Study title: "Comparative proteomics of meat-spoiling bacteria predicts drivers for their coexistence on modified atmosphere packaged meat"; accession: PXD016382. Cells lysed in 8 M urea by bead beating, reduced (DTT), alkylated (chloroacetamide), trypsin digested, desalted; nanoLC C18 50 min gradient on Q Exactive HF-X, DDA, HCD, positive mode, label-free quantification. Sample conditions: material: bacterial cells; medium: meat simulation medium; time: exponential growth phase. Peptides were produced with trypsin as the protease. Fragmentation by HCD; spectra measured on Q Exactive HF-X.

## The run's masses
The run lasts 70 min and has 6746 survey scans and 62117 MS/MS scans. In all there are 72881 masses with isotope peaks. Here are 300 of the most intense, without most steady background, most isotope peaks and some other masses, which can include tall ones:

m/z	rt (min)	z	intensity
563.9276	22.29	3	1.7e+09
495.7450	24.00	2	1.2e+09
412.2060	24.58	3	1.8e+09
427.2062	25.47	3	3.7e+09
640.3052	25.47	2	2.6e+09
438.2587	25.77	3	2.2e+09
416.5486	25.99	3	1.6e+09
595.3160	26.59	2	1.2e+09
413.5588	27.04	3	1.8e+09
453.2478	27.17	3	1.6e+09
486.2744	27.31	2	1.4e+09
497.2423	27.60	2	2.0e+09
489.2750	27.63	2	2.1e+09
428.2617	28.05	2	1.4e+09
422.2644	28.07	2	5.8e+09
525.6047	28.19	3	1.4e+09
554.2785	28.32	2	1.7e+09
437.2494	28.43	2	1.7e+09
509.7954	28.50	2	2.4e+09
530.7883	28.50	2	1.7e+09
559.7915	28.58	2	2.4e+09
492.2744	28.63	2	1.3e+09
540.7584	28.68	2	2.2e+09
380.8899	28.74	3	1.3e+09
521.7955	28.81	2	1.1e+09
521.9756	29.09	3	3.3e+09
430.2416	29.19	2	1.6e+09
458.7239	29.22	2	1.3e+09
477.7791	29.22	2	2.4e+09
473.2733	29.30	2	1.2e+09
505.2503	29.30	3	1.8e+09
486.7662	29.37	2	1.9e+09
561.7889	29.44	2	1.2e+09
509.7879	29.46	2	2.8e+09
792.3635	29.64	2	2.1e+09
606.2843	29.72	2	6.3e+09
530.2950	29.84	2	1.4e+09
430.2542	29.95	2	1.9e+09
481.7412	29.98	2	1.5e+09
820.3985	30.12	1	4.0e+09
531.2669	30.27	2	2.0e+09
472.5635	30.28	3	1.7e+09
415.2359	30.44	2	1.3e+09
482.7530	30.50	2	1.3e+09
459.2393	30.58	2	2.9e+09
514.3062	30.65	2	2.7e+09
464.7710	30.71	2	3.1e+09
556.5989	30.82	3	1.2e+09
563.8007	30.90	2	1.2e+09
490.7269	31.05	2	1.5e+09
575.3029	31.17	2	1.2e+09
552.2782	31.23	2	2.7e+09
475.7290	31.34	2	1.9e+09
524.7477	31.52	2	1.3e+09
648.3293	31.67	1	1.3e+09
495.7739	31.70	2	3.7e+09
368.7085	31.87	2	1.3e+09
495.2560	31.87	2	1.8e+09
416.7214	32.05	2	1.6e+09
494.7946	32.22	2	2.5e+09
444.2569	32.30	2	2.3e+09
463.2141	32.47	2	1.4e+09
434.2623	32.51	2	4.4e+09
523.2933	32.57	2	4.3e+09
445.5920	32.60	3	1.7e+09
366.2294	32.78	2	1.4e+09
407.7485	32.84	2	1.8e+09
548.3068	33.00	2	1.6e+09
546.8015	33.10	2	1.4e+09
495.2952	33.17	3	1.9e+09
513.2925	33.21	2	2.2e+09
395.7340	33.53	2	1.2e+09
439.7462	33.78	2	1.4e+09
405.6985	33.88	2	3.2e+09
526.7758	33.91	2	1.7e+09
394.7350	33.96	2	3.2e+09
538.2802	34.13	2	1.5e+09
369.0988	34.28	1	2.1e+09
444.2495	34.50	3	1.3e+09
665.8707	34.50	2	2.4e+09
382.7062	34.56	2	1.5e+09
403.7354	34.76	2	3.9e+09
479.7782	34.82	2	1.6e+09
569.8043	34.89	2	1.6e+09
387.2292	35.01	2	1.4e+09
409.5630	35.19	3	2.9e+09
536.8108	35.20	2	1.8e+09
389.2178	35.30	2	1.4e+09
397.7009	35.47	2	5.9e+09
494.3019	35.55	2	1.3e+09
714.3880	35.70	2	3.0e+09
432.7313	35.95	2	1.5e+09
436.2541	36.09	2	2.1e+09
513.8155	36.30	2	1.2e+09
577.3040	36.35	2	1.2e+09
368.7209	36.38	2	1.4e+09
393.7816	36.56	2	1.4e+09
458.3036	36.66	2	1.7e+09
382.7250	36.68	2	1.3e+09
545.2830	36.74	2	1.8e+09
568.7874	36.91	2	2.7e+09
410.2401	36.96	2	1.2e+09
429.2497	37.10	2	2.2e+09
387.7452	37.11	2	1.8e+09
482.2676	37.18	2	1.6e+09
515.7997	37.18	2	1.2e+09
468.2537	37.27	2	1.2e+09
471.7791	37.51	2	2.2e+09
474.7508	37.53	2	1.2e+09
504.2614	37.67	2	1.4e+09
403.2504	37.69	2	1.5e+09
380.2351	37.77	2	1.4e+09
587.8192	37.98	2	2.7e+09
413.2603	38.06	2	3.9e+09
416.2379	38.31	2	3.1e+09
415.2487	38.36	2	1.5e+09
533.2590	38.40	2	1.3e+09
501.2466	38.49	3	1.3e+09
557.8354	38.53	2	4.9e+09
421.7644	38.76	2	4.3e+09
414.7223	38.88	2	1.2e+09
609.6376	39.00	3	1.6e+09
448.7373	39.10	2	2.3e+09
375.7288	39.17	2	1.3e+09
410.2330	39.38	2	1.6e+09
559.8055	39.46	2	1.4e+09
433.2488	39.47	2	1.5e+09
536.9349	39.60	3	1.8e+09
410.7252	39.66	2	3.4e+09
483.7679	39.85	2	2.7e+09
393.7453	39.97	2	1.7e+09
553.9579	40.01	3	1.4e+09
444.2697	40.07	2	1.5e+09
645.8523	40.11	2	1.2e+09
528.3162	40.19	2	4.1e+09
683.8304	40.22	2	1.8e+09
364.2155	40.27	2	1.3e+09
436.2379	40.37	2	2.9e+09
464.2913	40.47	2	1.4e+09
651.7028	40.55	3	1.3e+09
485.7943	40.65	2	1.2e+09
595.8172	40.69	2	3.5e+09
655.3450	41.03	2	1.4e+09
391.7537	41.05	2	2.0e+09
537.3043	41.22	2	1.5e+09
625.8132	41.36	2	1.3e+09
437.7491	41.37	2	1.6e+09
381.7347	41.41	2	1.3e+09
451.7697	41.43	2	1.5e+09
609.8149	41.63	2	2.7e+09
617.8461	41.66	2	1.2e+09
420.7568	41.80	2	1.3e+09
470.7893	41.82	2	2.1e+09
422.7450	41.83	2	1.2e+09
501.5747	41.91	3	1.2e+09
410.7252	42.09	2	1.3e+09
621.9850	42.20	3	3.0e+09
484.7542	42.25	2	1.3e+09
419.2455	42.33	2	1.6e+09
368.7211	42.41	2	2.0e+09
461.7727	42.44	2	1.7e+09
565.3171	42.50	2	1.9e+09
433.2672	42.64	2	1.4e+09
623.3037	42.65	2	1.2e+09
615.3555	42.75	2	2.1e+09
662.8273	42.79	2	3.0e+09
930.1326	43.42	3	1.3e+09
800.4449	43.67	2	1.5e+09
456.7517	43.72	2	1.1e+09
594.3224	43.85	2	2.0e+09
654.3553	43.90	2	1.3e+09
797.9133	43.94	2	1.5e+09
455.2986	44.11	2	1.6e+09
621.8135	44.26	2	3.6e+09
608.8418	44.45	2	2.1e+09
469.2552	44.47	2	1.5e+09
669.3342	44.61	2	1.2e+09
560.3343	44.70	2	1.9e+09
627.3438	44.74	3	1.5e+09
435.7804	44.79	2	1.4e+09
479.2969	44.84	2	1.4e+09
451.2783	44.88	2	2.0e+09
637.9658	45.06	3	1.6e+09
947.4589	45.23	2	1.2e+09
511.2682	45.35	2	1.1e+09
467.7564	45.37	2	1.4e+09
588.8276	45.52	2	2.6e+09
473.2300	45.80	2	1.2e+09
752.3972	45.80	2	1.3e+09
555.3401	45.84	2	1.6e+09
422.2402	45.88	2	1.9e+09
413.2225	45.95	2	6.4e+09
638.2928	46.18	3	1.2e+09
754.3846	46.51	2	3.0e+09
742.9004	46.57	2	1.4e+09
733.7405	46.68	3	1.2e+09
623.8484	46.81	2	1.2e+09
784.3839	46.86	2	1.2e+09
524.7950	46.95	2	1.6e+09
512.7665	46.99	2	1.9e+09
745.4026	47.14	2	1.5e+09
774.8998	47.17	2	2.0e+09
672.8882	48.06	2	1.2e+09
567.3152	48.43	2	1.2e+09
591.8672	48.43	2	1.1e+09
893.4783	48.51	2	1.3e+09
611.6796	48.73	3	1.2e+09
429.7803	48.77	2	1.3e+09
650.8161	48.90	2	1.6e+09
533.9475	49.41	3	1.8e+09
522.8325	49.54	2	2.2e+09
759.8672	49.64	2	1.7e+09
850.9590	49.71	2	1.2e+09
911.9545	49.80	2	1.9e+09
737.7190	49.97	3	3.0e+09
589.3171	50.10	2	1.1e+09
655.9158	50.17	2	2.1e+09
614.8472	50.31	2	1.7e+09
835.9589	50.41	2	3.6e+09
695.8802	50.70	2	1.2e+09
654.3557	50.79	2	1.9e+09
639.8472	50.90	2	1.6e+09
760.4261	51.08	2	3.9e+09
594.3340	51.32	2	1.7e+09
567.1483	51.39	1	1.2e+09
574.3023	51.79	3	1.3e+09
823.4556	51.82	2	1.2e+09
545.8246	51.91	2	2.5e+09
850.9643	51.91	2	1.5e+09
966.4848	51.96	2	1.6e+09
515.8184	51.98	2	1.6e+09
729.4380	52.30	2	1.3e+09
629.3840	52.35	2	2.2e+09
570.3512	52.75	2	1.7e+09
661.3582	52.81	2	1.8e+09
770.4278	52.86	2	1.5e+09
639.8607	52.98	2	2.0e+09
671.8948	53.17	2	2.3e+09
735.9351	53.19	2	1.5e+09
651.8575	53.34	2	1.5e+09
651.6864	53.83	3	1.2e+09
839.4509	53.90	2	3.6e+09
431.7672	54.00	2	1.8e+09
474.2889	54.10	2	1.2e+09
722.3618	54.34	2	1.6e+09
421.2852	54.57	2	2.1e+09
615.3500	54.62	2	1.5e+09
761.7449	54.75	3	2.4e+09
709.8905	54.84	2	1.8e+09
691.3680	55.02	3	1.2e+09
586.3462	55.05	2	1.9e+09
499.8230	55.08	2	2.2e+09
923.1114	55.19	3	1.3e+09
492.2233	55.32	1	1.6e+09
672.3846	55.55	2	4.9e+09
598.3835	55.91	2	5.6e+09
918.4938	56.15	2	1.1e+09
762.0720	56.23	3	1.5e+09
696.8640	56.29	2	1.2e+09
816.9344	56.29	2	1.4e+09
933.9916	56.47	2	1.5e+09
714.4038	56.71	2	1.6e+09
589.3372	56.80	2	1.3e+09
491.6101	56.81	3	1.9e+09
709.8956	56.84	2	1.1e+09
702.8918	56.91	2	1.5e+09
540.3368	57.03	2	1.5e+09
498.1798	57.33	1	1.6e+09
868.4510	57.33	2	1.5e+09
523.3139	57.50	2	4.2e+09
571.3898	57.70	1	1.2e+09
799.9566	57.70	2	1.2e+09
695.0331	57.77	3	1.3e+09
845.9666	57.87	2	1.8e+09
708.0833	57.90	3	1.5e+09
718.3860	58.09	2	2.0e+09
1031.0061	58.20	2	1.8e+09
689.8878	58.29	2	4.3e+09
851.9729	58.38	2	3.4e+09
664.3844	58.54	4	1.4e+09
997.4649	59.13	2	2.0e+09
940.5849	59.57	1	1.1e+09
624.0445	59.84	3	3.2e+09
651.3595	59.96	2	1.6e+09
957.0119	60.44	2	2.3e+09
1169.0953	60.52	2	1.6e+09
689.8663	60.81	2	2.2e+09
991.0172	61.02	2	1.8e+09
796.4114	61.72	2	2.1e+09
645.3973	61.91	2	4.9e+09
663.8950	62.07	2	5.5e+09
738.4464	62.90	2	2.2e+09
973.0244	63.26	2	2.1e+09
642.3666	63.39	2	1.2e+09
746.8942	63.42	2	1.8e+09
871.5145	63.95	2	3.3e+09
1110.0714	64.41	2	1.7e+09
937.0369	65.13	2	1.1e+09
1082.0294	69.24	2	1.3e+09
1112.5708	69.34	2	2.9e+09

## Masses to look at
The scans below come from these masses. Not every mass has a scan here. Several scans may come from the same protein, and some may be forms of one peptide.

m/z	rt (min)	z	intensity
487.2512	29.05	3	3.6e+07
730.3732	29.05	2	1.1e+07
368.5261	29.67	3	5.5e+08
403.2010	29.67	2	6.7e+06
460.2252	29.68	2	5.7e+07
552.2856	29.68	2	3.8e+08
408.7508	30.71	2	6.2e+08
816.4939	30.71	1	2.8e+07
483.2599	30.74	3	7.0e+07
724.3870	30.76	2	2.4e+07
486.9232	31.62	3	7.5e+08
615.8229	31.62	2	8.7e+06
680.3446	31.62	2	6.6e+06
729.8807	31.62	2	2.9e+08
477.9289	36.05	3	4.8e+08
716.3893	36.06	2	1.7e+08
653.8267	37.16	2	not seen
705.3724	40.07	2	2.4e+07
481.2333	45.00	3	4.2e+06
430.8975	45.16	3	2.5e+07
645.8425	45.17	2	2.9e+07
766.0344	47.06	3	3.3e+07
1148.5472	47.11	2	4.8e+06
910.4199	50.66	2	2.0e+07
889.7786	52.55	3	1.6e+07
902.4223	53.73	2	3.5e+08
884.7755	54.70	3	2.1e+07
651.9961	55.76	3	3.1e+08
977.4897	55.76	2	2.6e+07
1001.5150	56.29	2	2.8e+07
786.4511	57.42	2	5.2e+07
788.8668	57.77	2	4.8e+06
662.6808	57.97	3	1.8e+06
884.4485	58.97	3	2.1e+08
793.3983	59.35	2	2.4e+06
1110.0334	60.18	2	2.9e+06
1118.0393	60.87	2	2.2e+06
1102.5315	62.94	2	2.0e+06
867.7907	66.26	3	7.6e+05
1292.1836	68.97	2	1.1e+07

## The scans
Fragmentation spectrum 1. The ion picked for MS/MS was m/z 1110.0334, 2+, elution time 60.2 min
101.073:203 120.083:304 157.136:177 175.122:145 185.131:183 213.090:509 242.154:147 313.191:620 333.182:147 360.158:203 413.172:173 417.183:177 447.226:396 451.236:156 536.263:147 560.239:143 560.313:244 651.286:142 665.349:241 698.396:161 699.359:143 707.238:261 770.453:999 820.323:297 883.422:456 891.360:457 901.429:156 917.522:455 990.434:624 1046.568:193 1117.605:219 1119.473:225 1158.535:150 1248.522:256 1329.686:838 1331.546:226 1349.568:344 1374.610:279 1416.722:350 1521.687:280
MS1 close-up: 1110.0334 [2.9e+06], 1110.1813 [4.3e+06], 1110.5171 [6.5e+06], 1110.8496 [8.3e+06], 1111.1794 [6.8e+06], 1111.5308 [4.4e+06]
Peptide: AIQLSNAFTDQEW(ox)TFFER, probability 90%
Identified fragments:
101.073,Q immonium
120.083,F immonium
157.136,a2
175.122,y1
185.131,b2
313.191,b3
451.236,y3
698.396,b7
699.359,y5
883.422,y6-H2O
901.429,y6
1158.535,y8
1374.610,y10
1521.687,y11

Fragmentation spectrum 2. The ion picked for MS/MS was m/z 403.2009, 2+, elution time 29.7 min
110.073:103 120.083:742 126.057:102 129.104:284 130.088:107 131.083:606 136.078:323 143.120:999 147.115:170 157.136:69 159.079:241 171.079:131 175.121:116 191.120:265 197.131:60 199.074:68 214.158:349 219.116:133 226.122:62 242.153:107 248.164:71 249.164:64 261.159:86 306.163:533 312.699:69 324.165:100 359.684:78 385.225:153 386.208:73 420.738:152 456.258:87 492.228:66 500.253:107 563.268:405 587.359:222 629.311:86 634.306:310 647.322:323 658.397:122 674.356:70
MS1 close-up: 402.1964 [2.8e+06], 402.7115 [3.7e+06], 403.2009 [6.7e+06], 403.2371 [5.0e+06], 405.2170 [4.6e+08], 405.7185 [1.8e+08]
Peptide: SAFDHTK, probability 99%
Identified fragments:
110.073,H immonium
120.083,F immonium
129.104,y1-H2O
130.088,y1-NH3
131.083,a2
147.115,y1
159.079,b2
248.164,y2
324.165,y5^2+
359.684,y6^2+
385.225,y3
500.253,y4
629.311,y5-H2O
647.322,y5

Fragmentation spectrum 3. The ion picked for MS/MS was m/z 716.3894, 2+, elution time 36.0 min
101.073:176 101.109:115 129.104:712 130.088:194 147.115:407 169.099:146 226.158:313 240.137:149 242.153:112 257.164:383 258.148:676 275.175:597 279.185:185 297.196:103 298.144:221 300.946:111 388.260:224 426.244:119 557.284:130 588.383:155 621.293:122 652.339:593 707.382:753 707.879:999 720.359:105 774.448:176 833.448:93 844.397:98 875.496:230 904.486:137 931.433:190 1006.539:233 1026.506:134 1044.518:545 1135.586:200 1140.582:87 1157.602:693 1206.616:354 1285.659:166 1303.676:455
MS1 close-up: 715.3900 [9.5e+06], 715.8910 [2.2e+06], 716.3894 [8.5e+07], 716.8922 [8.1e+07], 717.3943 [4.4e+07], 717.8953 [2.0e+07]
Peptide: KPAEMTGESLIQK, probability 99%
Identified fragments:
101.073,Q immonium
101.109,a1
129.104,y1-H2O
130.088,y1-NH3
147.115,y1
169.099,internal-PA
226.158,b2
242.153,internal-IQ
257.164,y2-H2O
258.148,y2-NH3
275.175,y2
279.185,b3-H2O
297.196,b3
298.144,internal-PAE
388.260,y3
426.244,b4
557.284,b5
588.383,y5
652.339,y12^2+
707.382,precursor-H2O^2+
707.879,precursor-NH3^2+
774.448,y7
844.397,b8
875.496,y8
931.433,b9
1006.539,y9
1026.506,b10-H2O
1044.518,b10
1135.586,y10
1140.582,b11-NH3
1157.602,b11
1206.616,y11
1285.659,b12
1303.676,y12

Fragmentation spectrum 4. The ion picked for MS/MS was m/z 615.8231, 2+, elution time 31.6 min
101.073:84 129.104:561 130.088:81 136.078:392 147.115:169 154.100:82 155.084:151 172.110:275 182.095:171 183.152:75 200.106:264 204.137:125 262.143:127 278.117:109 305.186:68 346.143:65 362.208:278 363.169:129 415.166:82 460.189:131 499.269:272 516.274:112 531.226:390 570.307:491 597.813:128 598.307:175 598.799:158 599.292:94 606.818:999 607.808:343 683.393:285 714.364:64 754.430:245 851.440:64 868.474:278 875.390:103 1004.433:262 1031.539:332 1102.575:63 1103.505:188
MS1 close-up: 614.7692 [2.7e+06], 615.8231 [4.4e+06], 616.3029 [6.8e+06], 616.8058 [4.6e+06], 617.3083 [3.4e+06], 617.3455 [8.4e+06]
Peptide: QAYNAIAHGTGK, probability 99%
Identified fragments:
101.073,a1
129.104,y1-H2O
130.088,y1-NH3
136.078,Y immonium
147.115,y1
172.110,a2
182.095,b2-H2O
200.106,b2
204.137,y2
278.117,internal-YN
305.186,y3
346.143,b3-NH3
362.208,y4
363.169,b3
460.189,b4-NH3
499.269,y5
516.274,y10^2+
531.226,b5-NH3
570.307,y6
606.818,precursor-H2O^2+
683.393,y7
714.364,b7-H2O
754.430,y8
851.440,y9-NH3
868.474,y9
1031.539,y10
1102.575,y11

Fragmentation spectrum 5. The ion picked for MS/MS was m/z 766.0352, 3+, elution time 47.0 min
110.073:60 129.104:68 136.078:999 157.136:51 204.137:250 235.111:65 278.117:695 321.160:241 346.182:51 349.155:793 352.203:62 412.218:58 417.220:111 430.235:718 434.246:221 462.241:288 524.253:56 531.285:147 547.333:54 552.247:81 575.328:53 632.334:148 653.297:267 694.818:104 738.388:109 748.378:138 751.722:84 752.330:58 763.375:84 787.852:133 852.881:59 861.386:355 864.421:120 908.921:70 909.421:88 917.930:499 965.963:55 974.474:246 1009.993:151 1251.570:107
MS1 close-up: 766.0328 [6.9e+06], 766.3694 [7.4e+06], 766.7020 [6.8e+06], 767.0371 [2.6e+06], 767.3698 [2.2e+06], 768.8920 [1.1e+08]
Peptide: GGYAIIFADHGNSETMTTPEGK, probability 99%
Identified fragments:
110.073,H immonium
129.104,y1-H2O
136.078,Y immonium
204.137,y2
235.111,internal-YA
278.117,b3
321.160,a4
349.155,b4
430.235,y4
434.246,a5
462.241,b5
531.285,y5
547.333,a6
575.328,b6
632.334,y6
694.818,y13^2+
752.330,y14^2+
763.375,y7
787.852,y15^2+
852.881,y16-NH3^2+
861.386,y16^2+
864.421,y8
908.921,y17-H2O^2+
909.421,y17-NH3^2+
917.930,y17^2+
965.963,y18-NH3^2+
974.474,y18^2+
1009.993,y19^2+
1251.570,y12

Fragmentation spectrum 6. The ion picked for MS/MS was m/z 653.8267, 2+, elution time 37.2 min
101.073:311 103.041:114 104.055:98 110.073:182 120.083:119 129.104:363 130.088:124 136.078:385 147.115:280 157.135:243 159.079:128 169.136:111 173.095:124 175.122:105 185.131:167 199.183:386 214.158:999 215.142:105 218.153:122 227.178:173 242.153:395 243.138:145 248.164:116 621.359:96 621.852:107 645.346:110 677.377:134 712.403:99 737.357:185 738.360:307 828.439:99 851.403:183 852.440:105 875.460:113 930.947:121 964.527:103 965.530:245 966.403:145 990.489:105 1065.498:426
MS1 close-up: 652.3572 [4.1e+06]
Peptide: no reliable match

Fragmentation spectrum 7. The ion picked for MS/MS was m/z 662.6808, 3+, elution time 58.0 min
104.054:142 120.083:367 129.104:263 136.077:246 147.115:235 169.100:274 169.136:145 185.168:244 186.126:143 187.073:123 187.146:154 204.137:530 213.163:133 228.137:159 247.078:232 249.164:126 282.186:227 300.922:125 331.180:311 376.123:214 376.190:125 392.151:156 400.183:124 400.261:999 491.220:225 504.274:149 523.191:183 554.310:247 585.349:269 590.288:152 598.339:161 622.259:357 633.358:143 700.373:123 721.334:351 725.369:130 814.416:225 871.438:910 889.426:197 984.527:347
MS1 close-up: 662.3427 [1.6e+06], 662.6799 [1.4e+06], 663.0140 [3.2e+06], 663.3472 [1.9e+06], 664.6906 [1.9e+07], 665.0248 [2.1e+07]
Peptide: MDEFVVPAIIGNDGQPVGK, probability 99%
Identified fragments:
104.054,M immonium
120.083,F immonium
129.104,y1-H2O
147.115,y1
169.100,internal-PA
186.126,y2-H2O
204.137,y2
247.078,b2
282.186,internal-PAI
376.123,b3
376.190,internal-EFV
392.151,internal-DEF
400.261,y4
491.220,internal-DEFV
523.191,b4
585.349,y6
622.259,b5
633.358,y13^2+
700.373,y7
721.334,b6
814.416,y8
871.438,y9
889.426,b8
984.527,y10

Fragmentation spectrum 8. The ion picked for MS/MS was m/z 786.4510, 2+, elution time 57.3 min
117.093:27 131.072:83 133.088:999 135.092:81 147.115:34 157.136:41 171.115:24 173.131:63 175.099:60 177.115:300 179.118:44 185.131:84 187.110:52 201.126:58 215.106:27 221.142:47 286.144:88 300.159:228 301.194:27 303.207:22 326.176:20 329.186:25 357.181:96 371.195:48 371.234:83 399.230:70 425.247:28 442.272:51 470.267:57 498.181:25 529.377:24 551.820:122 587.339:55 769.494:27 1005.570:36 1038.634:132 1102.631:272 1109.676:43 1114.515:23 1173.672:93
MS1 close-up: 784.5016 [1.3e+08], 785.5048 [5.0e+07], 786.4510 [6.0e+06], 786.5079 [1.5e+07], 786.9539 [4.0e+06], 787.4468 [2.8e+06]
Peptide: LADVAPTM(ox)LDLLGVK, probability 99%
Identified fragments:
147.115,y1
157.136,a2
185.131,b2
286.144,internal-ADV
300.159,b3
303.207,y3
357.181,internal-ADVA
371.234,a4
399.230,b4
442.272,a5
470.267,b5
529.377,y5
551.820,y10^2+
587.339,y11^2+
1005.570,y9
1038.634,y10-CH4SO
1102.631,y10
1109.676,y11-CH4SO
1173.672,y11

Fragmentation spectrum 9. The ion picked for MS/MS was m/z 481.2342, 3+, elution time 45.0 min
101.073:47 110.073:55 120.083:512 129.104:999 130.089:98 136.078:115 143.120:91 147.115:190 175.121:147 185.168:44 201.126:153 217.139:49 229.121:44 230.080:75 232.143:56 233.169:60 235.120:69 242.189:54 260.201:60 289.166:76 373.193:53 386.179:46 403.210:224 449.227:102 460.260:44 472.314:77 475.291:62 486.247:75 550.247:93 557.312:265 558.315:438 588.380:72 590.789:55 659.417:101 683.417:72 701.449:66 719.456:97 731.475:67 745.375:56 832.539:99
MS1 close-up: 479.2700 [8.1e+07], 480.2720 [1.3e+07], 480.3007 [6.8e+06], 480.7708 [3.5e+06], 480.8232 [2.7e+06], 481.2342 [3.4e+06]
Peptide: YPHVTFFM(ox)NGGR, probability 99%
Identified fragments:
110.073,H immonium
120.083,F immonium
136.078,Y immonium
175.121,y1
232.143,y2
289.166,y3
373.193,b6^2+
403.210,y4
486.247,y5-CH4SO
550.247,y5
745.375,b6
Probably co-isolated: KLIVDNVAITVQK, charge 3, m/z 480.97; its peaks: y1 147.115, b2 242.189, y4 475.291, y5 588.380, y6 659.417, b6 683.417

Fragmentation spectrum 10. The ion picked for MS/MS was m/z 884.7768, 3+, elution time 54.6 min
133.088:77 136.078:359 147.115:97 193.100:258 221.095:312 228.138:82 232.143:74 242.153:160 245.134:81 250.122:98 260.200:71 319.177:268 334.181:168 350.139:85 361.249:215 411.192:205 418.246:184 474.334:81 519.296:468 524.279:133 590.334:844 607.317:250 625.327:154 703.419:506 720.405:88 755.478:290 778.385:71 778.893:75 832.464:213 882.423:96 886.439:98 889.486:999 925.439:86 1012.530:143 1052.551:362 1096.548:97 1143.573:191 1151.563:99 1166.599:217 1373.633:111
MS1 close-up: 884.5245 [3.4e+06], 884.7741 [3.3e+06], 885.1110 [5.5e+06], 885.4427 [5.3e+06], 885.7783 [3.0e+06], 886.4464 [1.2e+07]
Peptide: GYIQTLQHAMN(deam)DLNYGEIATVSGR, probability 95%
Identified fragments:
136.078,Y immonium
193.100,a2
221.095,b2
228.138,internal-LN
232.143,y2
242.153,internal-IQ
319.177,y3
334.181,b3
350.139,internal-YGE
418.246,y4
519.296,y5
590.334,y6
703.419,y7
832.464,y8
882.423,b15^2+
889.486,y9
1012.530,b9
1052.551,y10
1143.573,b10
1151.563,y21-NH3^2+
1166.599,y11
1373.633,b12

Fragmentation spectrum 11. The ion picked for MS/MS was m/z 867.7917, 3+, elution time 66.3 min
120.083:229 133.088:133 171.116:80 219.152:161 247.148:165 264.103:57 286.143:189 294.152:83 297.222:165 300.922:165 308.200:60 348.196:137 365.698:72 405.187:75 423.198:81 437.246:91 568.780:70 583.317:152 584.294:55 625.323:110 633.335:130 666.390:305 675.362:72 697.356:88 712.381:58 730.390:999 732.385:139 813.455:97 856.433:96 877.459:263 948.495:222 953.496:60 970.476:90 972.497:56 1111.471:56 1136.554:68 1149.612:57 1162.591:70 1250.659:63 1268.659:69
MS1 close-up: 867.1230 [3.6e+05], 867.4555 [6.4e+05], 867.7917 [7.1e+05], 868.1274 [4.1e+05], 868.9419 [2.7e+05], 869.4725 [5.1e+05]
Peptide: FVTMTLYNPSIVADVAFPPIEM(ox)K via the M+2 peak, probability 99%
Identified fragments:
120.083,F immonium
171.116,internal-VA
219.152,a2
247.148,b2
286.143,internal-VAD
294.152,y2
308.200,internal-PPI
348.196,b3
365.698,y6^2+
405.187,y3-H2O
423.198,y3
437.246,internal-PPIE
583.317,internal-PSIVAD
633.335,y5
666.390,y6-CH4SO
675.362,b6-H2O
712.381,y6-H2O
730.390,y6
813.455,y7-CH4SO
856.433,b7
877.459,y7
948.495,y8
970.476,b8
1136.554,b10-H2O
1162.591,y10

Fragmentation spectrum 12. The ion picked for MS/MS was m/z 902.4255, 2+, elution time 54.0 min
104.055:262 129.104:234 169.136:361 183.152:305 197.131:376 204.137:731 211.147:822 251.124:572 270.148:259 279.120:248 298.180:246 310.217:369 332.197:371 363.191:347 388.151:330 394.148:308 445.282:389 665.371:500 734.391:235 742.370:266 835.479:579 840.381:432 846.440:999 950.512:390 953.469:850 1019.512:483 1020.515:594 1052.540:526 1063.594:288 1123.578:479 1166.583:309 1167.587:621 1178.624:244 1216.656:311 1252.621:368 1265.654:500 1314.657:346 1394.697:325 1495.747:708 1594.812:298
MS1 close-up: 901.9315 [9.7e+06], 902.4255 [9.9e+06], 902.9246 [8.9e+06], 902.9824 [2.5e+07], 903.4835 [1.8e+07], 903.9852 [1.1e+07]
Peptide: MFDSAEAVIEDSYAAGK, probability 99%
Identified fragments:
104.055,M immonium
129.104,y1-H2O
204.137,y2
251.124,a2
279.120,b2
394.148,b3
840.381,y8
953.469,y9
1052.540,y10
1123.578,y11
1252.621,y12
Probably co-isolated: IPVTESDLDGLGYLQGK, charge 2, m/z 902.98; its peaks: b2 211.147, b3 310.217, y3 332.197, y4 445.282, y6 665.371, b7 742.370, y8 835.479, y9 950.512, y10 1063.594, y11 1178.624, y12 1265.654, y13 1394.697, y14 1495.747, y15 1594.812

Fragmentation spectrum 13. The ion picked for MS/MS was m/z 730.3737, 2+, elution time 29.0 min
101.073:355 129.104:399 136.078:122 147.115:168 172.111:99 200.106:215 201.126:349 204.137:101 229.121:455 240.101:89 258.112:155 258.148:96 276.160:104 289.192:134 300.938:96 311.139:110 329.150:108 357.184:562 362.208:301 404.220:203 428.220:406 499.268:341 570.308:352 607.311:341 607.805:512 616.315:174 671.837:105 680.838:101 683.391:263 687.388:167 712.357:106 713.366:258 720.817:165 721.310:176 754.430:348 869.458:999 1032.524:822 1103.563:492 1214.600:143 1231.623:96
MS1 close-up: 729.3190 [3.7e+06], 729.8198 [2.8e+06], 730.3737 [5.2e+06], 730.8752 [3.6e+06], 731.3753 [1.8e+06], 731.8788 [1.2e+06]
Compared with scan 4, this peptide measures about 229.10 Da heavier. Shared peaks include that scan's y1, y2, y4, y5, y6, y7 and y8.
Peptide: VEQAYN(deam)AIAHGTGK, probability 99%
Identified fragments:
101.073,Q immonium
129.104,y1-H2O
136.078,Y immonium
147.115,y1
172.111,internal-QA-CO
200.106,internal-QA
201.126,a2
204.137,y2
229.121,b2
240.101,internal-EQ-H2O
258.112,internal-EQ
311.139,internal-EQA-H2O
329.150,internal-EQA
357.184,b3
362.208,y4
428.220,b4
499.268,y5
570.308,y6
607.311,y12-H2O^2+
607.805,y12-NH3^2+
616.315,y12^2+
671.837,y13-H2O^2+
680.838,y13^2+
683.391,y7
754.430,y8
869.458,y9
1032.524,y10
1103.563,y11
1214.600,y12-NH3
1231.623,y12

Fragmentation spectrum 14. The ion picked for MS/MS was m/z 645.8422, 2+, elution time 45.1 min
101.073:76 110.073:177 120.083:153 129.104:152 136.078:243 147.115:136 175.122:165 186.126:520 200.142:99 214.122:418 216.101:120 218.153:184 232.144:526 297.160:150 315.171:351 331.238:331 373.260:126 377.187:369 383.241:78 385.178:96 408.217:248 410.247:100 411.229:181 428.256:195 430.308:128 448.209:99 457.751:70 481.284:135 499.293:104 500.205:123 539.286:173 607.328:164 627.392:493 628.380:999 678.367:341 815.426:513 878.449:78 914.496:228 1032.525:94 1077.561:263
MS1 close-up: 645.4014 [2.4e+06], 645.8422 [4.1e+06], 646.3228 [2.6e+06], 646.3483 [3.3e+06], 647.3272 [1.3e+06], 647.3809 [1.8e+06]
Peptide: NVYVHAFLDGR, probability 99%
Identified fragments:
110.073,H immonium
120.083,F immonium
136.078,Y immonium
175.122,y1
186.126,a2
214.122,b2
232.144,y2
377.187,b3
408.217,y7^2+
457.751,y8^2+
539.286,y9^2+
607.328,y5
678.367,y6
815.426,y7
914.496,y8
1077.561,y9

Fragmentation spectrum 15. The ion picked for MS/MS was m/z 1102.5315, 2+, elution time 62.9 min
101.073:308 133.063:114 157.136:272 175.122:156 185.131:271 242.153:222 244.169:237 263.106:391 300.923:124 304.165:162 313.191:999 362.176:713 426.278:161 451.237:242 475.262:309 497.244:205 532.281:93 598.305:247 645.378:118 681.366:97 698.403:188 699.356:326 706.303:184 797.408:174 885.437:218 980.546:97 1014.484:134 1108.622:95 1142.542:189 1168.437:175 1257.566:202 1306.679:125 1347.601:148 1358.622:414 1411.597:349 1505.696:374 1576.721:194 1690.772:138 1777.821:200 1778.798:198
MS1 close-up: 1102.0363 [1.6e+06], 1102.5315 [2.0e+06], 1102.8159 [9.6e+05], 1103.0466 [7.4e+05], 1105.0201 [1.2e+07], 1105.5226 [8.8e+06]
Peptide: AIQLSNAFTDQEWTFFER via the M+1 peak, probability 75% or AIQLSN(deam)AFTDQEWTFFER, probability 10%
Identified fragments for the first candidate:
101.073,Q immonium
157.136,a2
175.122,y1
185.131,b2
242.153,internal-IQ
304.165,y2
313.191,b3
426.278,b4
451.237,y3
598.305,y4
681.366,b7-NH3
699.356,y5
885.437,y6
1014.484,y7
1142.542,y8
1257.566,y9
1358.622,y10
1505.696,y11
1576.721,y12
1690.772,y13
1777.821,y14

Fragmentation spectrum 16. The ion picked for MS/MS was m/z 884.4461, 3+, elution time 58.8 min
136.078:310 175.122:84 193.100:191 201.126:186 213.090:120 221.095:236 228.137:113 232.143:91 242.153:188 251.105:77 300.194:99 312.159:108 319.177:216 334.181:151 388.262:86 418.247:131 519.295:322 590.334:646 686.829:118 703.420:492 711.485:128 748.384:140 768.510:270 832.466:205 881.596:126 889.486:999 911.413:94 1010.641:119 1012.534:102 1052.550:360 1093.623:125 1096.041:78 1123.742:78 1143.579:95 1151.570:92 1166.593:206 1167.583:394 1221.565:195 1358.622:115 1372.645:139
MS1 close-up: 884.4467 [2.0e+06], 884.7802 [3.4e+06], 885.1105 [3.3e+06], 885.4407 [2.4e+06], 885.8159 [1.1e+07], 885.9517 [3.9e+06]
Relative to scan 10, the neutral mass is about 0.99 Da lighter. Shared peaks include scan 10's y4, y5, y6, y7, y8, y9, y10 and y11. Moved by the same mass: that scan's b12 to 1372.645.
Peptide: GYIQTLQHAMNDLNYGEIATVSGR, probability 99%
Identified fragments:
136.078,Y immonium
175.122,y1
193.100,a2
201.126,internal-TV
221.095,b2
228.137,internal-LN
232.143,y2
242.153,internal-IQ
319.177,y3
334.181,b3
418.247,y4
519.295,y5
590.334,y6
686.829,b12^2+
703.420,y7
832.466,y8
889.486,y9
1012.534,b9
1052.550,y10
1143.579,b10
1166.593,y11
1372.645,b12

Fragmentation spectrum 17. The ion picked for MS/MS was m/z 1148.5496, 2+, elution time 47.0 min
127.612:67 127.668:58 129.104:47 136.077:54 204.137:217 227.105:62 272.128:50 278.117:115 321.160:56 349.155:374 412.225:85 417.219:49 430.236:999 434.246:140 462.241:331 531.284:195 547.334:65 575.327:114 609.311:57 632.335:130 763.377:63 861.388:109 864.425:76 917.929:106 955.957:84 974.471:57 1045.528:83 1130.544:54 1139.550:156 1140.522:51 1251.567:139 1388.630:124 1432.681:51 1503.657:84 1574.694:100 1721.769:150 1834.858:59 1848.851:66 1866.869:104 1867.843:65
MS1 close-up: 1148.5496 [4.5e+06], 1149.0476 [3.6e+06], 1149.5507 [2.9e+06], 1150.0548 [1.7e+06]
Same neutral mass as scan 5, at another charge and at about the same time. Shared peaks include that scan's y5, y6, y7, y8, y12, y16^2+, y17^2+ and y18^2+.
Peptide: GGYAIIFADHGNSETMTTPEGK, probability 99%
Identified fragments:
129.104,y1-H2O
136.077,Y immonium
204.137,y2
227.105,internal-PE
278.117,b3
321.160,a4
349.155,b4
412.225,y4-H2O
430.236,y4
434.246,a5
462.241,b5
531.284,y5
547.334,a6
575.327,b6
632.335,y6
763.377,y7
861.388,y16^2+
864.425,y8
917.929,y17^2+
974.471,y18^2+
1045.528,b10
1139.550,precursor-H2O^2+
1251.567,y12
1388.630,y13
1432.681,b14
1503.657,y14
1574.694,y15
1721.769,y16
1834.858,y17
1848.851,b18-H2O
1866.869,b18

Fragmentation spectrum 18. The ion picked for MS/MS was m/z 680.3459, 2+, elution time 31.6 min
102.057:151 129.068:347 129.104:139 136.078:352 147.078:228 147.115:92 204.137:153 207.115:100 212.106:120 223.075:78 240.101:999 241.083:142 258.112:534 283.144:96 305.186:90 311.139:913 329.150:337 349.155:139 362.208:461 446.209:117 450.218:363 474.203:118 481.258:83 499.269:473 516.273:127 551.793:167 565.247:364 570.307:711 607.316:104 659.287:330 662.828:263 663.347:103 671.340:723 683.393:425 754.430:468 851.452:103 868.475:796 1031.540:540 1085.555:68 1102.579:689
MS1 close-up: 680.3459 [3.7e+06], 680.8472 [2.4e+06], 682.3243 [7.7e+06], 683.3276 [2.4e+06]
Relative to scan 4, the neutral mass is about 129.05 Da heavier. The two peak together, so the shorter may have broken off the longer in the ion source. Recurring here: that scan's y5, y6, y7, y8, y9, y10, y10^2+ and y11. Moved by the same mass: that scan's b2 to 329.150 (b3 here).
Peptide: EQAYNAIAHGTGK, probability 99%
Identified fragments:
102.057,a1
129.104,y1-H2O
136.078,Y immonium
147.115,y1
204.137,y2
240.101,b2-H2O
241.083,b2-NH3
258.112,b2
305.186,y3
311.139,b3-H2O
329.150,b3
349.155,internal-AYN
362.208,y4
474.203,b4-H2O
481.258,y5-H2O
499.269,y5
516.273,y10^2+
551.793,y11^2+
570.307,y6
659.287,b6-H2O
671.340,precursor-H2O^2+
683.393,y7
754.430,y8
851.452,y9-NH3
868.475,y9
1031.540,y10
1085.555,y11-NH3
1102.579,y11

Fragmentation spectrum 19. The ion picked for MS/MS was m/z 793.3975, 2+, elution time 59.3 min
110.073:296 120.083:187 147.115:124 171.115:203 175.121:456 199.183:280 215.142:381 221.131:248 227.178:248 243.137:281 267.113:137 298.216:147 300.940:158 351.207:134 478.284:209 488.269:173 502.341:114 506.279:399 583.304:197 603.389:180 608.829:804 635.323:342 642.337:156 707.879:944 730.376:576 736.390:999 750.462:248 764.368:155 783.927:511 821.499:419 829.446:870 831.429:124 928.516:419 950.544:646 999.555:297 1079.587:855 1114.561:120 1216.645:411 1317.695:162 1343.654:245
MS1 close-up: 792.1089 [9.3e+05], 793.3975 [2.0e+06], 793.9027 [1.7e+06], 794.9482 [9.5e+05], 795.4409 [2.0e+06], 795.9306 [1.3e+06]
Peptide: IEDNDAVVFFNFR, probability 99%
Identified fragments:
120.083,F immonium
175.121,y1
215.142,a2
243.137,b2
583.304,y4
730.376,y5
829.446,y6
928.516,y7
999.555,y8
1343.654,y11

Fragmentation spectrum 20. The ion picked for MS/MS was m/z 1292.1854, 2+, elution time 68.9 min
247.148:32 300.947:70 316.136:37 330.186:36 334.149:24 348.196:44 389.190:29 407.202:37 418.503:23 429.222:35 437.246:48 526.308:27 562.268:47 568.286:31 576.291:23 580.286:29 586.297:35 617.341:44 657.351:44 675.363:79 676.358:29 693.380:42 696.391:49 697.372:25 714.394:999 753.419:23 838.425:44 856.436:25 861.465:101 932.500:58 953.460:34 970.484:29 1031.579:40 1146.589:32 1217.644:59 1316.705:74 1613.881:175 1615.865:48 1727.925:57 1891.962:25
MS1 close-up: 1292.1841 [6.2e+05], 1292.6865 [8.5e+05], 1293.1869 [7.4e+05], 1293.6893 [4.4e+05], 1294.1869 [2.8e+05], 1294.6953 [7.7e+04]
Peptide: FVTMTLYNPSIVADVAFPPIEMK, probability 99%
Identified fragments:
247.148,b2
316.136,internal-TMT-H2O
330.186,b3-H2O
334.149,internal-TMT
348.196,b3
389.190,y3-H2O
407.202,y3
437.246,internal-PPIE
568.286,internal-PPIEM
580.286,b5
617.341,y5
675.363,b6-H2O
693.380,b6
696.391,y6-H2O
697.372,y6-NH3
714.394,y6
838.425,b7-H2O
856.436,b7
861.465,y7
932.500,y8
953.460,b8-NH3
970.484,b8
1031.579,y9
1146.589,y10
1217.644,y11
1316.705,y12
1613.881,y15
1727.925,y16

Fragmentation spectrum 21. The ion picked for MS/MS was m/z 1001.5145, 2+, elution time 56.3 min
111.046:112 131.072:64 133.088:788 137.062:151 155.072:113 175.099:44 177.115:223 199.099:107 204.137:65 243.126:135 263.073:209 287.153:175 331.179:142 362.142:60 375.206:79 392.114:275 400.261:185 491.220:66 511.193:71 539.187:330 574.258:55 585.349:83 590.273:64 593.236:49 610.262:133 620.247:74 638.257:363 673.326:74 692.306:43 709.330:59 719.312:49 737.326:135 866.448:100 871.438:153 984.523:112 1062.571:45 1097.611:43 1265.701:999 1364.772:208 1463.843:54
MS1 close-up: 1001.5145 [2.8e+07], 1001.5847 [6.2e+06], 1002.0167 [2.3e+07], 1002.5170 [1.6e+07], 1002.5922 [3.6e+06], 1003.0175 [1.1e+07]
Relative to scan 7, the neutral mass is about 15.99 Da heavier. Shared peaks include that scan's y2, y4, y6, y9 and y10. Shifted by that mass: that scan's b2 to 263.073, b3 to 392.114, b4 to 539.187, b5 to 638.257, b6 to 737.326.
Peptide: M(ox)DEFVVPAIIGNDGQPVGK, probability 99%
Identified fragments:
204.137,y2
263.073,b2
392.114,b3
400.261,y4
491.220,internal-DEFV
511.193,a4
539.187,b4
574.258,b5-CH4SO
585.349,y6
610.262,a5
620.247,b5-H2O
638.257,b5
673.326,b6-CH4SO
709.330,a6
719.312,b6-H2O
737.326,b6
871.438,y9
984.523,y10
1097.611,y11
1265.701,y13
1364.772,y14
1463.843,y15

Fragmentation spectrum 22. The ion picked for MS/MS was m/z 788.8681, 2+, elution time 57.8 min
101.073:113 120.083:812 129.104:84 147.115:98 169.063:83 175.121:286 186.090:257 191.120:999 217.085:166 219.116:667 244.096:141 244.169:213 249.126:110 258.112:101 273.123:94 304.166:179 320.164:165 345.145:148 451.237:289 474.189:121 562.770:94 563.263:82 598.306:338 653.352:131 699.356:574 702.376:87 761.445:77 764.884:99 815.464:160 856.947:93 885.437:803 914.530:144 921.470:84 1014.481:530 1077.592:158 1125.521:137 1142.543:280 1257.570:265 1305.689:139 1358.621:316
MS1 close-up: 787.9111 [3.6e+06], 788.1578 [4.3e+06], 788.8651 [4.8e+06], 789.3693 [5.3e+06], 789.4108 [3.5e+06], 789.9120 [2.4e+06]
Compared with scan 1, this peptide measures about 642.33 Da lighter. Recurring here: that scan's y1, y3 and y5.
Peptide: AFTDQEWTFFER, probability 99%
Identified fragments:
101.073,Q immonium
120.083,F immonium
175.121,y1
191.120,a2
217.085,internal-TD
219.116,b2
244.096,internal-DQ
249.126,internal-FT
258.112,internal-QE
304.166,y2
320.164,b3
345.145,internal-TDQ
451.237,y3
474.189,internal-TDQE
562.770,y8-H2O^2+
563.263,y8-NH3^2+
598.306,y4
699.356,y5
885.437,y6
1014.481,y7
1125.521,y8-NH3
1142.543,y8
1257.570,y9
1358.621,y10

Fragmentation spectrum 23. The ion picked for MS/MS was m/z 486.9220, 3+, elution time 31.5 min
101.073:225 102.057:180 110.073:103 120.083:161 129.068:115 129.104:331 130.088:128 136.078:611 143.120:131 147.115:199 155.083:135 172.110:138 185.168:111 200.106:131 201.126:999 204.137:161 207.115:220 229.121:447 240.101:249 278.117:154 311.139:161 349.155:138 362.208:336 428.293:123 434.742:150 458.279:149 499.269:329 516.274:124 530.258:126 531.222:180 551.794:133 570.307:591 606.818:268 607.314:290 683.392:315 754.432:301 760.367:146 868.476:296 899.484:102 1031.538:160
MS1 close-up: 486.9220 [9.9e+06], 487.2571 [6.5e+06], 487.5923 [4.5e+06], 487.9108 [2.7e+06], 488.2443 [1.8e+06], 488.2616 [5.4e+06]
Compared with scan 13, the neutral mass is about 0.99 Da lighter. Recurring here: scan 13's b2, y1, y2, y4, y5, y6, y7 and y8. Shifted by that mass: scan 13's y9 to 868.476, y10 to 1031.538.
Peptide: VEQAYNAIAHGTGK, probability 99%
Identified fragments:
101.073,Q immonium
102.057,E immonium
110.073,H immonium
129.104,y1-H2O
130.088,y1-NH3
136.078,Y immonium
147.115,y1
172.110,internal-QA-CO
200.106,internal-QA
201.126,a2
204.137,y2
229.121,b2
278.117,internal-YN
349.155,internal-AYN
362.208,y4
434.742,y9^2+
499.269,y5
516.274,y10^2+
551.794,y11^2+
570.307,y6
606.818,y12-H2O^2+
607.314,y12-NH3^2+
683.392,y7
754.432,y8
868.476,y9
1031.538,y10

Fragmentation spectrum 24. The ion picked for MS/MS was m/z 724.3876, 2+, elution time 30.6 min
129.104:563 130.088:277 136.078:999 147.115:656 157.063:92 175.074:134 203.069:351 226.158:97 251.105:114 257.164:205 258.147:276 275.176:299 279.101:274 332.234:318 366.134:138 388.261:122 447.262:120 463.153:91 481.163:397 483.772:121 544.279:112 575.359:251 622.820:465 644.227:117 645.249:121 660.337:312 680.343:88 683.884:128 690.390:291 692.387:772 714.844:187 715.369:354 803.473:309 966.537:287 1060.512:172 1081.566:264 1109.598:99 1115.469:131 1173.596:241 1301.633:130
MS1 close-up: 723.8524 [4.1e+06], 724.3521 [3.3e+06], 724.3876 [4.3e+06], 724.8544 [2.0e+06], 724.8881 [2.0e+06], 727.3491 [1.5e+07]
Relative to scan 3, this peptide measures about 16.00 Da heavier. Recurring here: scan 3's b2, y1, y2 and y3. Shifted by that mass, divided by the ion's charge: that scan's b10 to 1060.512, b11 to 1173.596, y12^2+ to 660.337.
Peptide: KPAEM(ox)TGESLIQK, probability 90%
Identified fragments:
129.104,y1-H2O
130.088,y1-NH3
147.115,y1
226.158,b2
257.164,y2-H2O
258.147,y2-NH3
275.176,y2
388.261,y3
660.337,y12^2+
692.387,precursor-CH4SO^2+
1060.512,b10
1109.598,b11-CH4SO
1173.596,b11
Probably co-isolated: SDYDYLDKDGKK, charge 2, m/z 723.85; its peaks: b2 203.069, y3 332.234, b3 366.134, y4 447.262, b4 481.163, y5 575.359, b5 644.227, y6 690.390, y7 803.473, y8 966.537, y9 1081.566, b9 1115.469

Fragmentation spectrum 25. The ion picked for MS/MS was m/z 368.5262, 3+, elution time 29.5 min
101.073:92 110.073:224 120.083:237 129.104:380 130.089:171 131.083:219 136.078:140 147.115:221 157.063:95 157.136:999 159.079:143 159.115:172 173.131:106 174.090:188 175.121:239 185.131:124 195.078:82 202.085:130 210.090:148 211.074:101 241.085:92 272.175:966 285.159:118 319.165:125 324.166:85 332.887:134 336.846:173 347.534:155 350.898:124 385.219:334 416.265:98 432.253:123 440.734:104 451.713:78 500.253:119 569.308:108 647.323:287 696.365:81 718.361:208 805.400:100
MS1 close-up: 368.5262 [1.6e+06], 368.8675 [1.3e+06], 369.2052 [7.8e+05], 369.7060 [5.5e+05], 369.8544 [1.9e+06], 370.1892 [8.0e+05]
Compared with scan 2, this peptide measures about 298.17 Da heavier. The two peak together, so the shorter may have broken off the longer in the ion source. Shared peaks include scan 2's y1, y4, y5 and y5^2+.
Peptide: AINSAFDHTK, probability 99%
Identified fragments:
110.073,H immonium
120.083,F immonium
129.104,y1-H2O
130.089,y1-NH3
147.115,y1
157.136,a2
185.131,b2
324.166,y5^2+
451.713,y8-NH3^2+
500.253,y4
647.323,y5
718.361,y6
805.400,y7

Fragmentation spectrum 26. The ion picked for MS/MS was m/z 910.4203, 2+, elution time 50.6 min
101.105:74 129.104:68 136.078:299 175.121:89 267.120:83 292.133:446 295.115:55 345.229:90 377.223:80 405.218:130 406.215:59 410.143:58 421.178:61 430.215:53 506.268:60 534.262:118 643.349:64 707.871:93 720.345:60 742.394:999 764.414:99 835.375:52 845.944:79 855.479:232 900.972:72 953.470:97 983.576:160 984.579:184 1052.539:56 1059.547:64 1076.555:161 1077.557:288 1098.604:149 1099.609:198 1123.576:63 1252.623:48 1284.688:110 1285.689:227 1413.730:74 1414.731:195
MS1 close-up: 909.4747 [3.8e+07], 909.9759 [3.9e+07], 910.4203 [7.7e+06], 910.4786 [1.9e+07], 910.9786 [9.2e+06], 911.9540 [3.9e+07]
Relative to scan 12, this peptide measures about 15.99 Da heavier. Shared peaks include that scan's y9, y10, y11 and y12. Moved by the same mass: that scan's b2 to 295.115, b3 to 410.143.
Peptide: M(ox)FDSAEAVIEDSYAAGK, probability 90%
Identified fragments:
129.104,y1-H2O
136.078,Y immonium
267.120,a2
295.115,b2
410.143,b3
953.470,y9
1052.539,y10
1123.576,y11
1252.623,y12
Probably co-isolated: GAYIEWDKLPGGGEGIR, charge 2, m/z 909.48; its peaks: y1 175.121, b3 292.133, y3 345.229, b4 405.218, b5 534.262, b6 720.345, y8 742.394, b7 835.375, y9 855.479, y10 983.576, b9 1076.555, y11 1098.604, y12 1284.688, y13 1413.730

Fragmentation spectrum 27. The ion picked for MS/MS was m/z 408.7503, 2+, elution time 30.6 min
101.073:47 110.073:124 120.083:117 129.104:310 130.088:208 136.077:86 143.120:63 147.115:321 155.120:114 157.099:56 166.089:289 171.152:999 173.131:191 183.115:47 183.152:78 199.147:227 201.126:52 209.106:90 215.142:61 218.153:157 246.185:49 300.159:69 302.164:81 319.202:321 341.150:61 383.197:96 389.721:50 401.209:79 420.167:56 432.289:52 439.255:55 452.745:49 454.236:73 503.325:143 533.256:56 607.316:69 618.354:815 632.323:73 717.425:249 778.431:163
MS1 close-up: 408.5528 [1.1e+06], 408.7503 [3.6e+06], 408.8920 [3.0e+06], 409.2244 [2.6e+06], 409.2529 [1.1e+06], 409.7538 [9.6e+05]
Peptide: VVDAITAK, probability 99%
Identified fragments:
129.104,y1-H2O
130.088,y1-NH3
147.115,y1
171.152,a2
199.147,b2
201.126,y2-NH3
215.142,internal-IT
218.153,y2
300.159,internal-DAI
319.202,y3
401.209,internal-DAIT
432.289,y4
503.325,y5
618.354,y6
717.425,y7

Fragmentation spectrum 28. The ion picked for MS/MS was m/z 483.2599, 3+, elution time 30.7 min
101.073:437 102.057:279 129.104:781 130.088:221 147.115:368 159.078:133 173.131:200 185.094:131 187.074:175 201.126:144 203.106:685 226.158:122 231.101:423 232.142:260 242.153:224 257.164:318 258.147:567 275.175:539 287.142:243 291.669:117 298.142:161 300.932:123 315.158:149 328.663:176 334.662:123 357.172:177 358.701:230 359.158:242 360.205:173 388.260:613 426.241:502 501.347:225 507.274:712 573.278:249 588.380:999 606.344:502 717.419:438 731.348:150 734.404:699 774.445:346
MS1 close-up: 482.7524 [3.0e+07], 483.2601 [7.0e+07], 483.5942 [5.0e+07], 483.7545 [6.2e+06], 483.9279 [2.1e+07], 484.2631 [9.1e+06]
The same neutral mass as scan 24, at another charge and at about the same time. Recurring here: that scan's b2, y1, y2 and y3.
Peptide: KPAEM(ox)TGESLIQK, probability 99%
Identified fragments:
101.073,Q immonium
102.057,E immonium
129.104,y1-H2O
130.088,y1-NH3
147.115,y1
159.078,internal-TG
173.131,internal-SL-CO
187.074,internal-GE
201.126,internal-SL
226.158,b2
242.153,internal-IQ
257.164,y2-H2O
258.147,y2-NH3
275.175,y2
287.142,b5^2+
298.142,internal-PAE
328.663,b6-H2O^2+
357.172,b7-H2O^2+
388.260,y3
426.241,b4
501.347,y4
573.278,b5
588.380,y5
717.419,y6
731.348,b7
774.445,y7
Probably co-isolated: TEQVFQGR, charge 2, m/z 482.75; its peaks: b2 231.101, y2 232.142, b3 359.158, y3 360.205, y4 507.274, y5 606.344, y6 734.404

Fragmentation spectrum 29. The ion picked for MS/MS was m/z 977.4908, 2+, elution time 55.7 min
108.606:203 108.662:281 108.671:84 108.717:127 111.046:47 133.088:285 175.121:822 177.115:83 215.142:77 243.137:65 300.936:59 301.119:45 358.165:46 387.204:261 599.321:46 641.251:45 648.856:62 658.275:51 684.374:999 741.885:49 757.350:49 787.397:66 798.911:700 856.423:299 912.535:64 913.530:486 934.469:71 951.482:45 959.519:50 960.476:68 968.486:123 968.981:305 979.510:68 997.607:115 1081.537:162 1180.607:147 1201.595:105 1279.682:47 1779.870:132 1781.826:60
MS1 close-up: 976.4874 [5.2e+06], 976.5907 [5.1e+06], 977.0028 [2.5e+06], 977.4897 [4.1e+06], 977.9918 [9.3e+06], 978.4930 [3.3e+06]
Compared with scan 19, the neutral mass is about 368.19 Da heavier. The peaks in common include that scan's b2 and y1. Shifted by that mass: scan 19's y4 to 951.482 (y7 here).
Peptide: IEDNDAVVFFNFRPDR, probability 99%
Identified fragments:
175.121,y1
215.142,a2
243.137,b2
301.119,internal-NDA
358.165,b3
387.204,y3
599.321,y9^2+
641.251,b6-NH3
648.856,y10^2+
658.275,b6
684.374,y11^2+
741.885,y12^2+
757.350,b7
787.397,y6-NH3
798.911,y13^2+
856.423,y14^2+
934.469,y7-NH3
951.482,y7
968.486,precursor-H2O^2+
968.981,precursor-NH3^2+
1081.537,y8-NH3
1180.607,y9-NH3
1279.682,y10-NH3
1779.870,b15

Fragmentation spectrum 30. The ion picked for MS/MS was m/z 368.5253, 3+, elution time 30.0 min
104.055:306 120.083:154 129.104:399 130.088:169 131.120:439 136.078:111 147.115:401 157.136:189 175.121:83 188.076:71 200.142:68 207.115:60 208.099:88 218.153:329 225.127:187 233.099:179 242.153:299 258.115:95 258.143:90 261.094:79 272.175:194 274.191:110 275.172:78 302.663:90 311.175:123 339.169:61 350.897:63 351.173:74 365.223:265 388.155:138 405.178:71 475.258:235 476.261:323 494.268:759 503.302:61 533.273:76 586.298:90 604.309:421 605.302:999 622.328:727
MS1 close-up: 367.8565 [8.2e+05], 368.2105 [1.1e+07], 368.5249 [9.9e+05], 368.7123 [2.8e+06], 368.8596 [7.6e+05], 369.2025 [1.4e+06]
Peptide: AINSAFDHTK, probability 60%
Identified fragments:
120.083,F immonium
130.088,y1-NH3
147.115,y1
157.136,a2
586.298,b6-H2O
604.309,b6

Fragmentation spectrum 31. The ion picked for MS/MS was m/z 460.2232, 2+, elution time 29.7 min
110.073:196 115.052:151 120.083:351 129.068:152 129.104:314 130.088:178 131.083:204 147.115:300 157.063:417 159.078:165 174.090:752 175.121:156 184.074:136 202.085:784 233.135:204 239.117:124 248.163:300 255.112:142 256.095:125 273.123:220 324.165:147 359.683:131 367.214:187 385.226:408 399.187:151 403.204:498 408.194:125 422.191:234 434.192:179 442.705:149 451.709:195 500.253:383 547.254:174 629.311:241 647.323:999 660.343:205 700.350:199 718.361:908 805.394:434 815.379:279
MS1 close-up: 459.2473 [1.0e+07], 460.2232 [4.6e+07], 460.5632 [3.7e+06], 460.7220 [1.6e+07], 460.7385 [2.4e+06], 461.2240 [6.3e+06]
Relative to scan 2, this peptide measures about 114.04 Da heavier. The two peak together, so the shorter may have broken off the longer in the ion source. The peaks in common include that scan's y1, y2, y3, y4, y5, y5^2+ and y6^2+. Moved by the same mass: that scan's b2 to 273.123 (b3 here).
Peptide: NSAFDHTK, probability 99%
Identified fragments:
110.073,H immonium
120.083,F immonium
129.104,y1-H2O
130.088,y1-NH3
131.083,internal-SA-CO
147.115,y1
159.078,internal-SA
174.090,a2
184.074,b2-H2O
202.085,b2
239.117,internal-HT
248.163,y2
255.112,b3-H2O
256.095,b3-NH3
273.123,b3
324.165,y5^2+
359.683,y6^2+
367.214,y3-H2O
385.226,y3
403.204,y7^2+
451.709,precursor-NH3^2+
500.253,y4
629.311,y5-H2O
647.323,y5
700.350,y6-H2O
718.361,y6
805.394,y7

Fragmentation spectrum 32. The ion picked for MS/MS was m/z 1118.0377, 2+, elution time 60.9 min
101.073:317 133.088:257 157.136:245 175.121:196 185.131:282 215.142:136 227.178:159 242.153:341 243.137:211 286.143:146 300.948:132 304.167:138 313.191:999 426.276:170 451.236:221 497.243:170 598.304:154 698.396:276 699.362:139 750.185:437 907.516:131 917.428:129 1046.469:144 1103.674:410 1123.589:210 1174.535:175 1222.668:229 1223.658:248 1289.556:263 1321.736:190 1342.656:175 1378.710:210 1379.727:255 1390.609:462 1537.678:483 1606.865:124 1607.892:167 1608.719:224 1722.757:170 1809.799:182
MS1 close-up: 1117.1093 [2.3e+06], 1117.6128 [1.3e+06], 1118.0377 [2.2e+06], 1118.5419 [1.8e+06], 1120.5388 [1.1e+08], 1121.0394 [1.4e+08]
Relative to scan 1, this peptide measures about 16.01 Da heavier. The peaks in common include that scan's b2, b3, b7, y1, y3 and y5. Shifted by that mass: scan 1's y6 to 917.428, y8 to 1174.535, y10 to 1390.609, y11 to 1537.678.
Peptide: AIQLSNAFTDQEW(diox)TFFER, probability 90%
Identified fragments:
101.073,Q immonium
157.136,a2
175.121,y1
185.131,b2
242.153,internal-IQ
304.167,y2
313.191,b3
426.276,b4
451.236,y3
598.304,y4
698.396,b7
699.362,y5
917.428,y6
1046.469,y7
1174.535,y8
1289.556,y9
1390.609,y10
1537.678,y11
1608.719,y12
1722.757,y13
1809.799,y14

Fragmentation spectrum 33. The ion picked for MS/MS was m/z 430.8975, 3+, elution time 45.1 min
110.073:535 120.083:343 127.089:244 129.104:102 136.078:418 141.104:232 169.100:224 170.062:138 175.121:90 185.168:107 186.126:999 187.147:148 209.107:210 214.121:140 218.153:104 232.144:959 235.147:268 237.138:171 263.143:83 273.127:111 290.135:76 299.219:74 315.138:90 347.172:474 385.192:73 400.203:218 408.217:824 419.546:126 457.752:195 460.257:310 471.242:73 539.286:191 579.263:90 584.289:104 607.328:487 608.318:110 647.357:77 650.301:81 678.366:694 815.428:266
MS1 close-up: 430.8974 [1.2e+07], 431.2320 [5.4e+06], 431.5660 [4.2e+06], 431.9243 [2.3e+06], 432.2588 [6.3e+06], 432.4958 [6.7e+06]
Same neutral mass as scan 14, in a different charge state and at about the same time. Recurring here: that scan's y1, y2, y5, y6, y7, y7^2+, y8^2+ and y9^2+.
Peptide: NVYVHAFLDGR, probability 99%
Identified fragments:
110.073,H immonium
120.083,F immonium
136.078,Y immonium
175.121,y1
186.126,a2
209.107,internal-HA
214.121,b2
232.144,y2
235.147,internal-VY-CO
237.138,internal-VH
263.143,internal-VY
347.172,y3
400.203,internal-YVH
408.217,y7^2+
457.752,y8^2+
460.257,y4
471.242,internal-YVHA
539.286,y9^2+
607.328,y5
678.366,y6
815.428,y7

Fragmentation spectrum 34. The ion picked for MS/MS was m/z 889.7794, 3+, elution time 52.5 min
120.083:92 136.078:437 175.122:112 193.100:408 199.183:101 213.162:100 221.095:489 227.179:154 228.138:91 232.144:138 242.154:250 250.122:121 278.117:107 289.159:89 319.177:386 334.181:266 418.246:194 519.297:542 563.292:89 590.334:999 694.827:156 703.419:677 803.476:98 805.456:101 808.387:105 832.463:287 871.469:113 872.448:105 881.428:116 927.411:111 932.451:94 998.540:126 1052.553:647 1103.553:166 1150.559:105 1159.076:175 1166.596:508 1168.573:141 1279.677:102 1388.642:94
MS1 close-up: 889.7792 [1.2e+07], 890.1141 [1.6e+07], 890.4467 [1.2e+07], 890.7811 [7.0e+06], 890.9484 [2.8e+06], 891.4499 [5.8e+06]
Relative to scan 16, the neutral mass is about 16.00 Da heavier. Shared peaks include that scan's y3, y4, y5, y6, y7, y8, y10 and y11. Shifted by that mass, divided by the ion's charge: that scan's b12 to 1388.642, b12^2+ to 694.827.
Peptide: GYIQTLQHAM(ox)NDLNYGEIATVSGR, probability 99%
Identified fragments:
136.078,Y immonium
175.122,y1
193.100,a2
221.095,b2
228.138,internal-LN
232.144,y2
242.154,internal-IQ
250.122,internal-NY-CO
278.117,internal-NY
319.177,y3
334.181,b3
418.246,y4
519.297,y5
563.292,b5
590.334,y6
694.827,b12^2+
703.419,y7
808.387,b14^2+
832.463,y8
871.469,y9-H2O
932.451,y17^2+
1052.553,y10
1103.553,y20^2+
1166.596,y11
1279.677,y12
1388.642,b12

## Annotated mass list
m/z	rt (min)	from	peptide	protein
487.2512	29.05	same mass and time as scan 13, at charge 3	VEQAYN(deam)AIAHGTGK	gpmI
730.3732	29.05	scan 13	VEQAYN(deam)AIAHGTGK	gpmI
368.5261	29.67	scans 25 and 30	AINSAFDHTK	gpmI
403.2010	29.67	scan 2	SAFDHTK	gpmI
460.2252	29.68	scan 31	NSAFDHTK	gpmI
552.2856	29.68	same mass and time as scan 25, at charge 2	AINSAFDHTK	gpmI
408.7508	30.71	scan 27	VVDAITAK	gpmI
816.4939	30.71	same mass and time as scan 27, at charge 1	VVDAITAK	gpmI
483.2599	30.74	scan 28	KPAEM(ox)TGESLIQK	gpmI
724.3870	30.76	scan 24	KPAEM(ox)TGESLIQK	gpmI
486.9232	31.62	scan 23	VEQAYNAIAHGTGK	gpmI
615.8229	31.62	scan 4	QAYNAIAHGTGK	gpmI
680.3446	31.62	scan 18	EQAYNAIAHGTGK	gpmI
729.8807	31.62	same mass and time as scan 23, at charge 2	VEQAYNAIAHGTGK	gpmI
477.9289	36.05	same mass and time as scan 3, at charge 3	KPAEMTGESLIQK	gpmI
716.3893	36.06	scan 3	KPAEMTGESLIQK	gpmI
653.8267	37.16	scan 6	not assigned	-
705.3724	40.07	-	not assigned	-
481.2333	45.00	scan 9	YPHVTFFM(ox)NGGR	gpmI
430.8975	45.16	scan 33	NVYVHAFLDGR	gpmI
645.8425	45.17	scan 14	NVYVHAFLDGR	gpmI
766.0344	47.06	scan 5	GGYAIIFADHGNSETMTTPEGK	gpmI
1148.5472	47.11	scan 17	GGYAIIFADHGNSETMTTPEGK	gpmI
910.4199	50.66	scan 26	M(ox)FDSAEAVIEDSYAAGK	gpmI
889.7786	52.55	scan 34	GYIQTLQHAM(ox)NDLNYGEIATVSGR	gpmI
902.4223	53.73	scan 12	MFDSAEAVIEDSYAAGK	gpmI
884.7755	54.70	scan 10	GYIQTLQHAMN(deam)DLNYGEIATVSGR	gpmI
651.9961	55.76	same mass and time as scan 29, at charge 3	IEDNDAVVFFNFRPDR	gpmI
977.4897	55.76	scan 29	IEDNDAVVFFNFRPDR	gpmI
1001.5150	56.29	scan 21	M(ox)DEFVVPAIIGNDGQPVGK	gpmI
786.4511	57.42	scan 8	LADVAPTM(ox)LDLLGVK	gpmI
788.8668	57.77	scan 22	AFTDQEWTFFER	gpmI
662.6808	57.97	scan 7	MDEFVVPAIIGNDGQPVGK	gpmI
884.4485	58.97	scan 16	GYIQTLQHAMNDLNYGEIATVSGR	gpmI
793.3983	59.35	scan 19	IEDNDAVVFFNFR	gpmI
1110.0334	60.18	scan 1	AIQLSNAFTDQEW(ox)TFFER	gpmI
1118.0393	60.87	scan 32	AIQLSNAFTDQEW(diox)TFFER	gpmI
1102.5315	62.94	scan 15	AIQLSNAFTDQEWTFFER via the M+1 peak (uncertain)	gpmI
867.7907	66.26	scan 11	FVTMTLYNPSIVADVAFPPIEM(ox)K via the M+2 peak	gpmI
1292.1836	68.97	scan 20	FVTMTLYNPSIVADVAFPPIEMK	gpmI

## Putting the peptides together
- Scans 1, 2, 3, 4, 5, 7, 8, 9, 10, 11, 12, 13, 14, 15, 16, 17, 18, 19, 20, 21, 22, 23, 24, 25, 26, 27, 28, 29, 31, 32, 33 and 34: 20 peptides of 2,3-bisphosphoglycerate-independent phosphoglycerate mutase (gpmI, A0A2R7ZYQ7). These scans cover residues 96-105, 143-153, 162-185, 198-281, 290-312, 335-346, 426-455 and 482-509 of its 509 residues. Scan 30 may belong here too.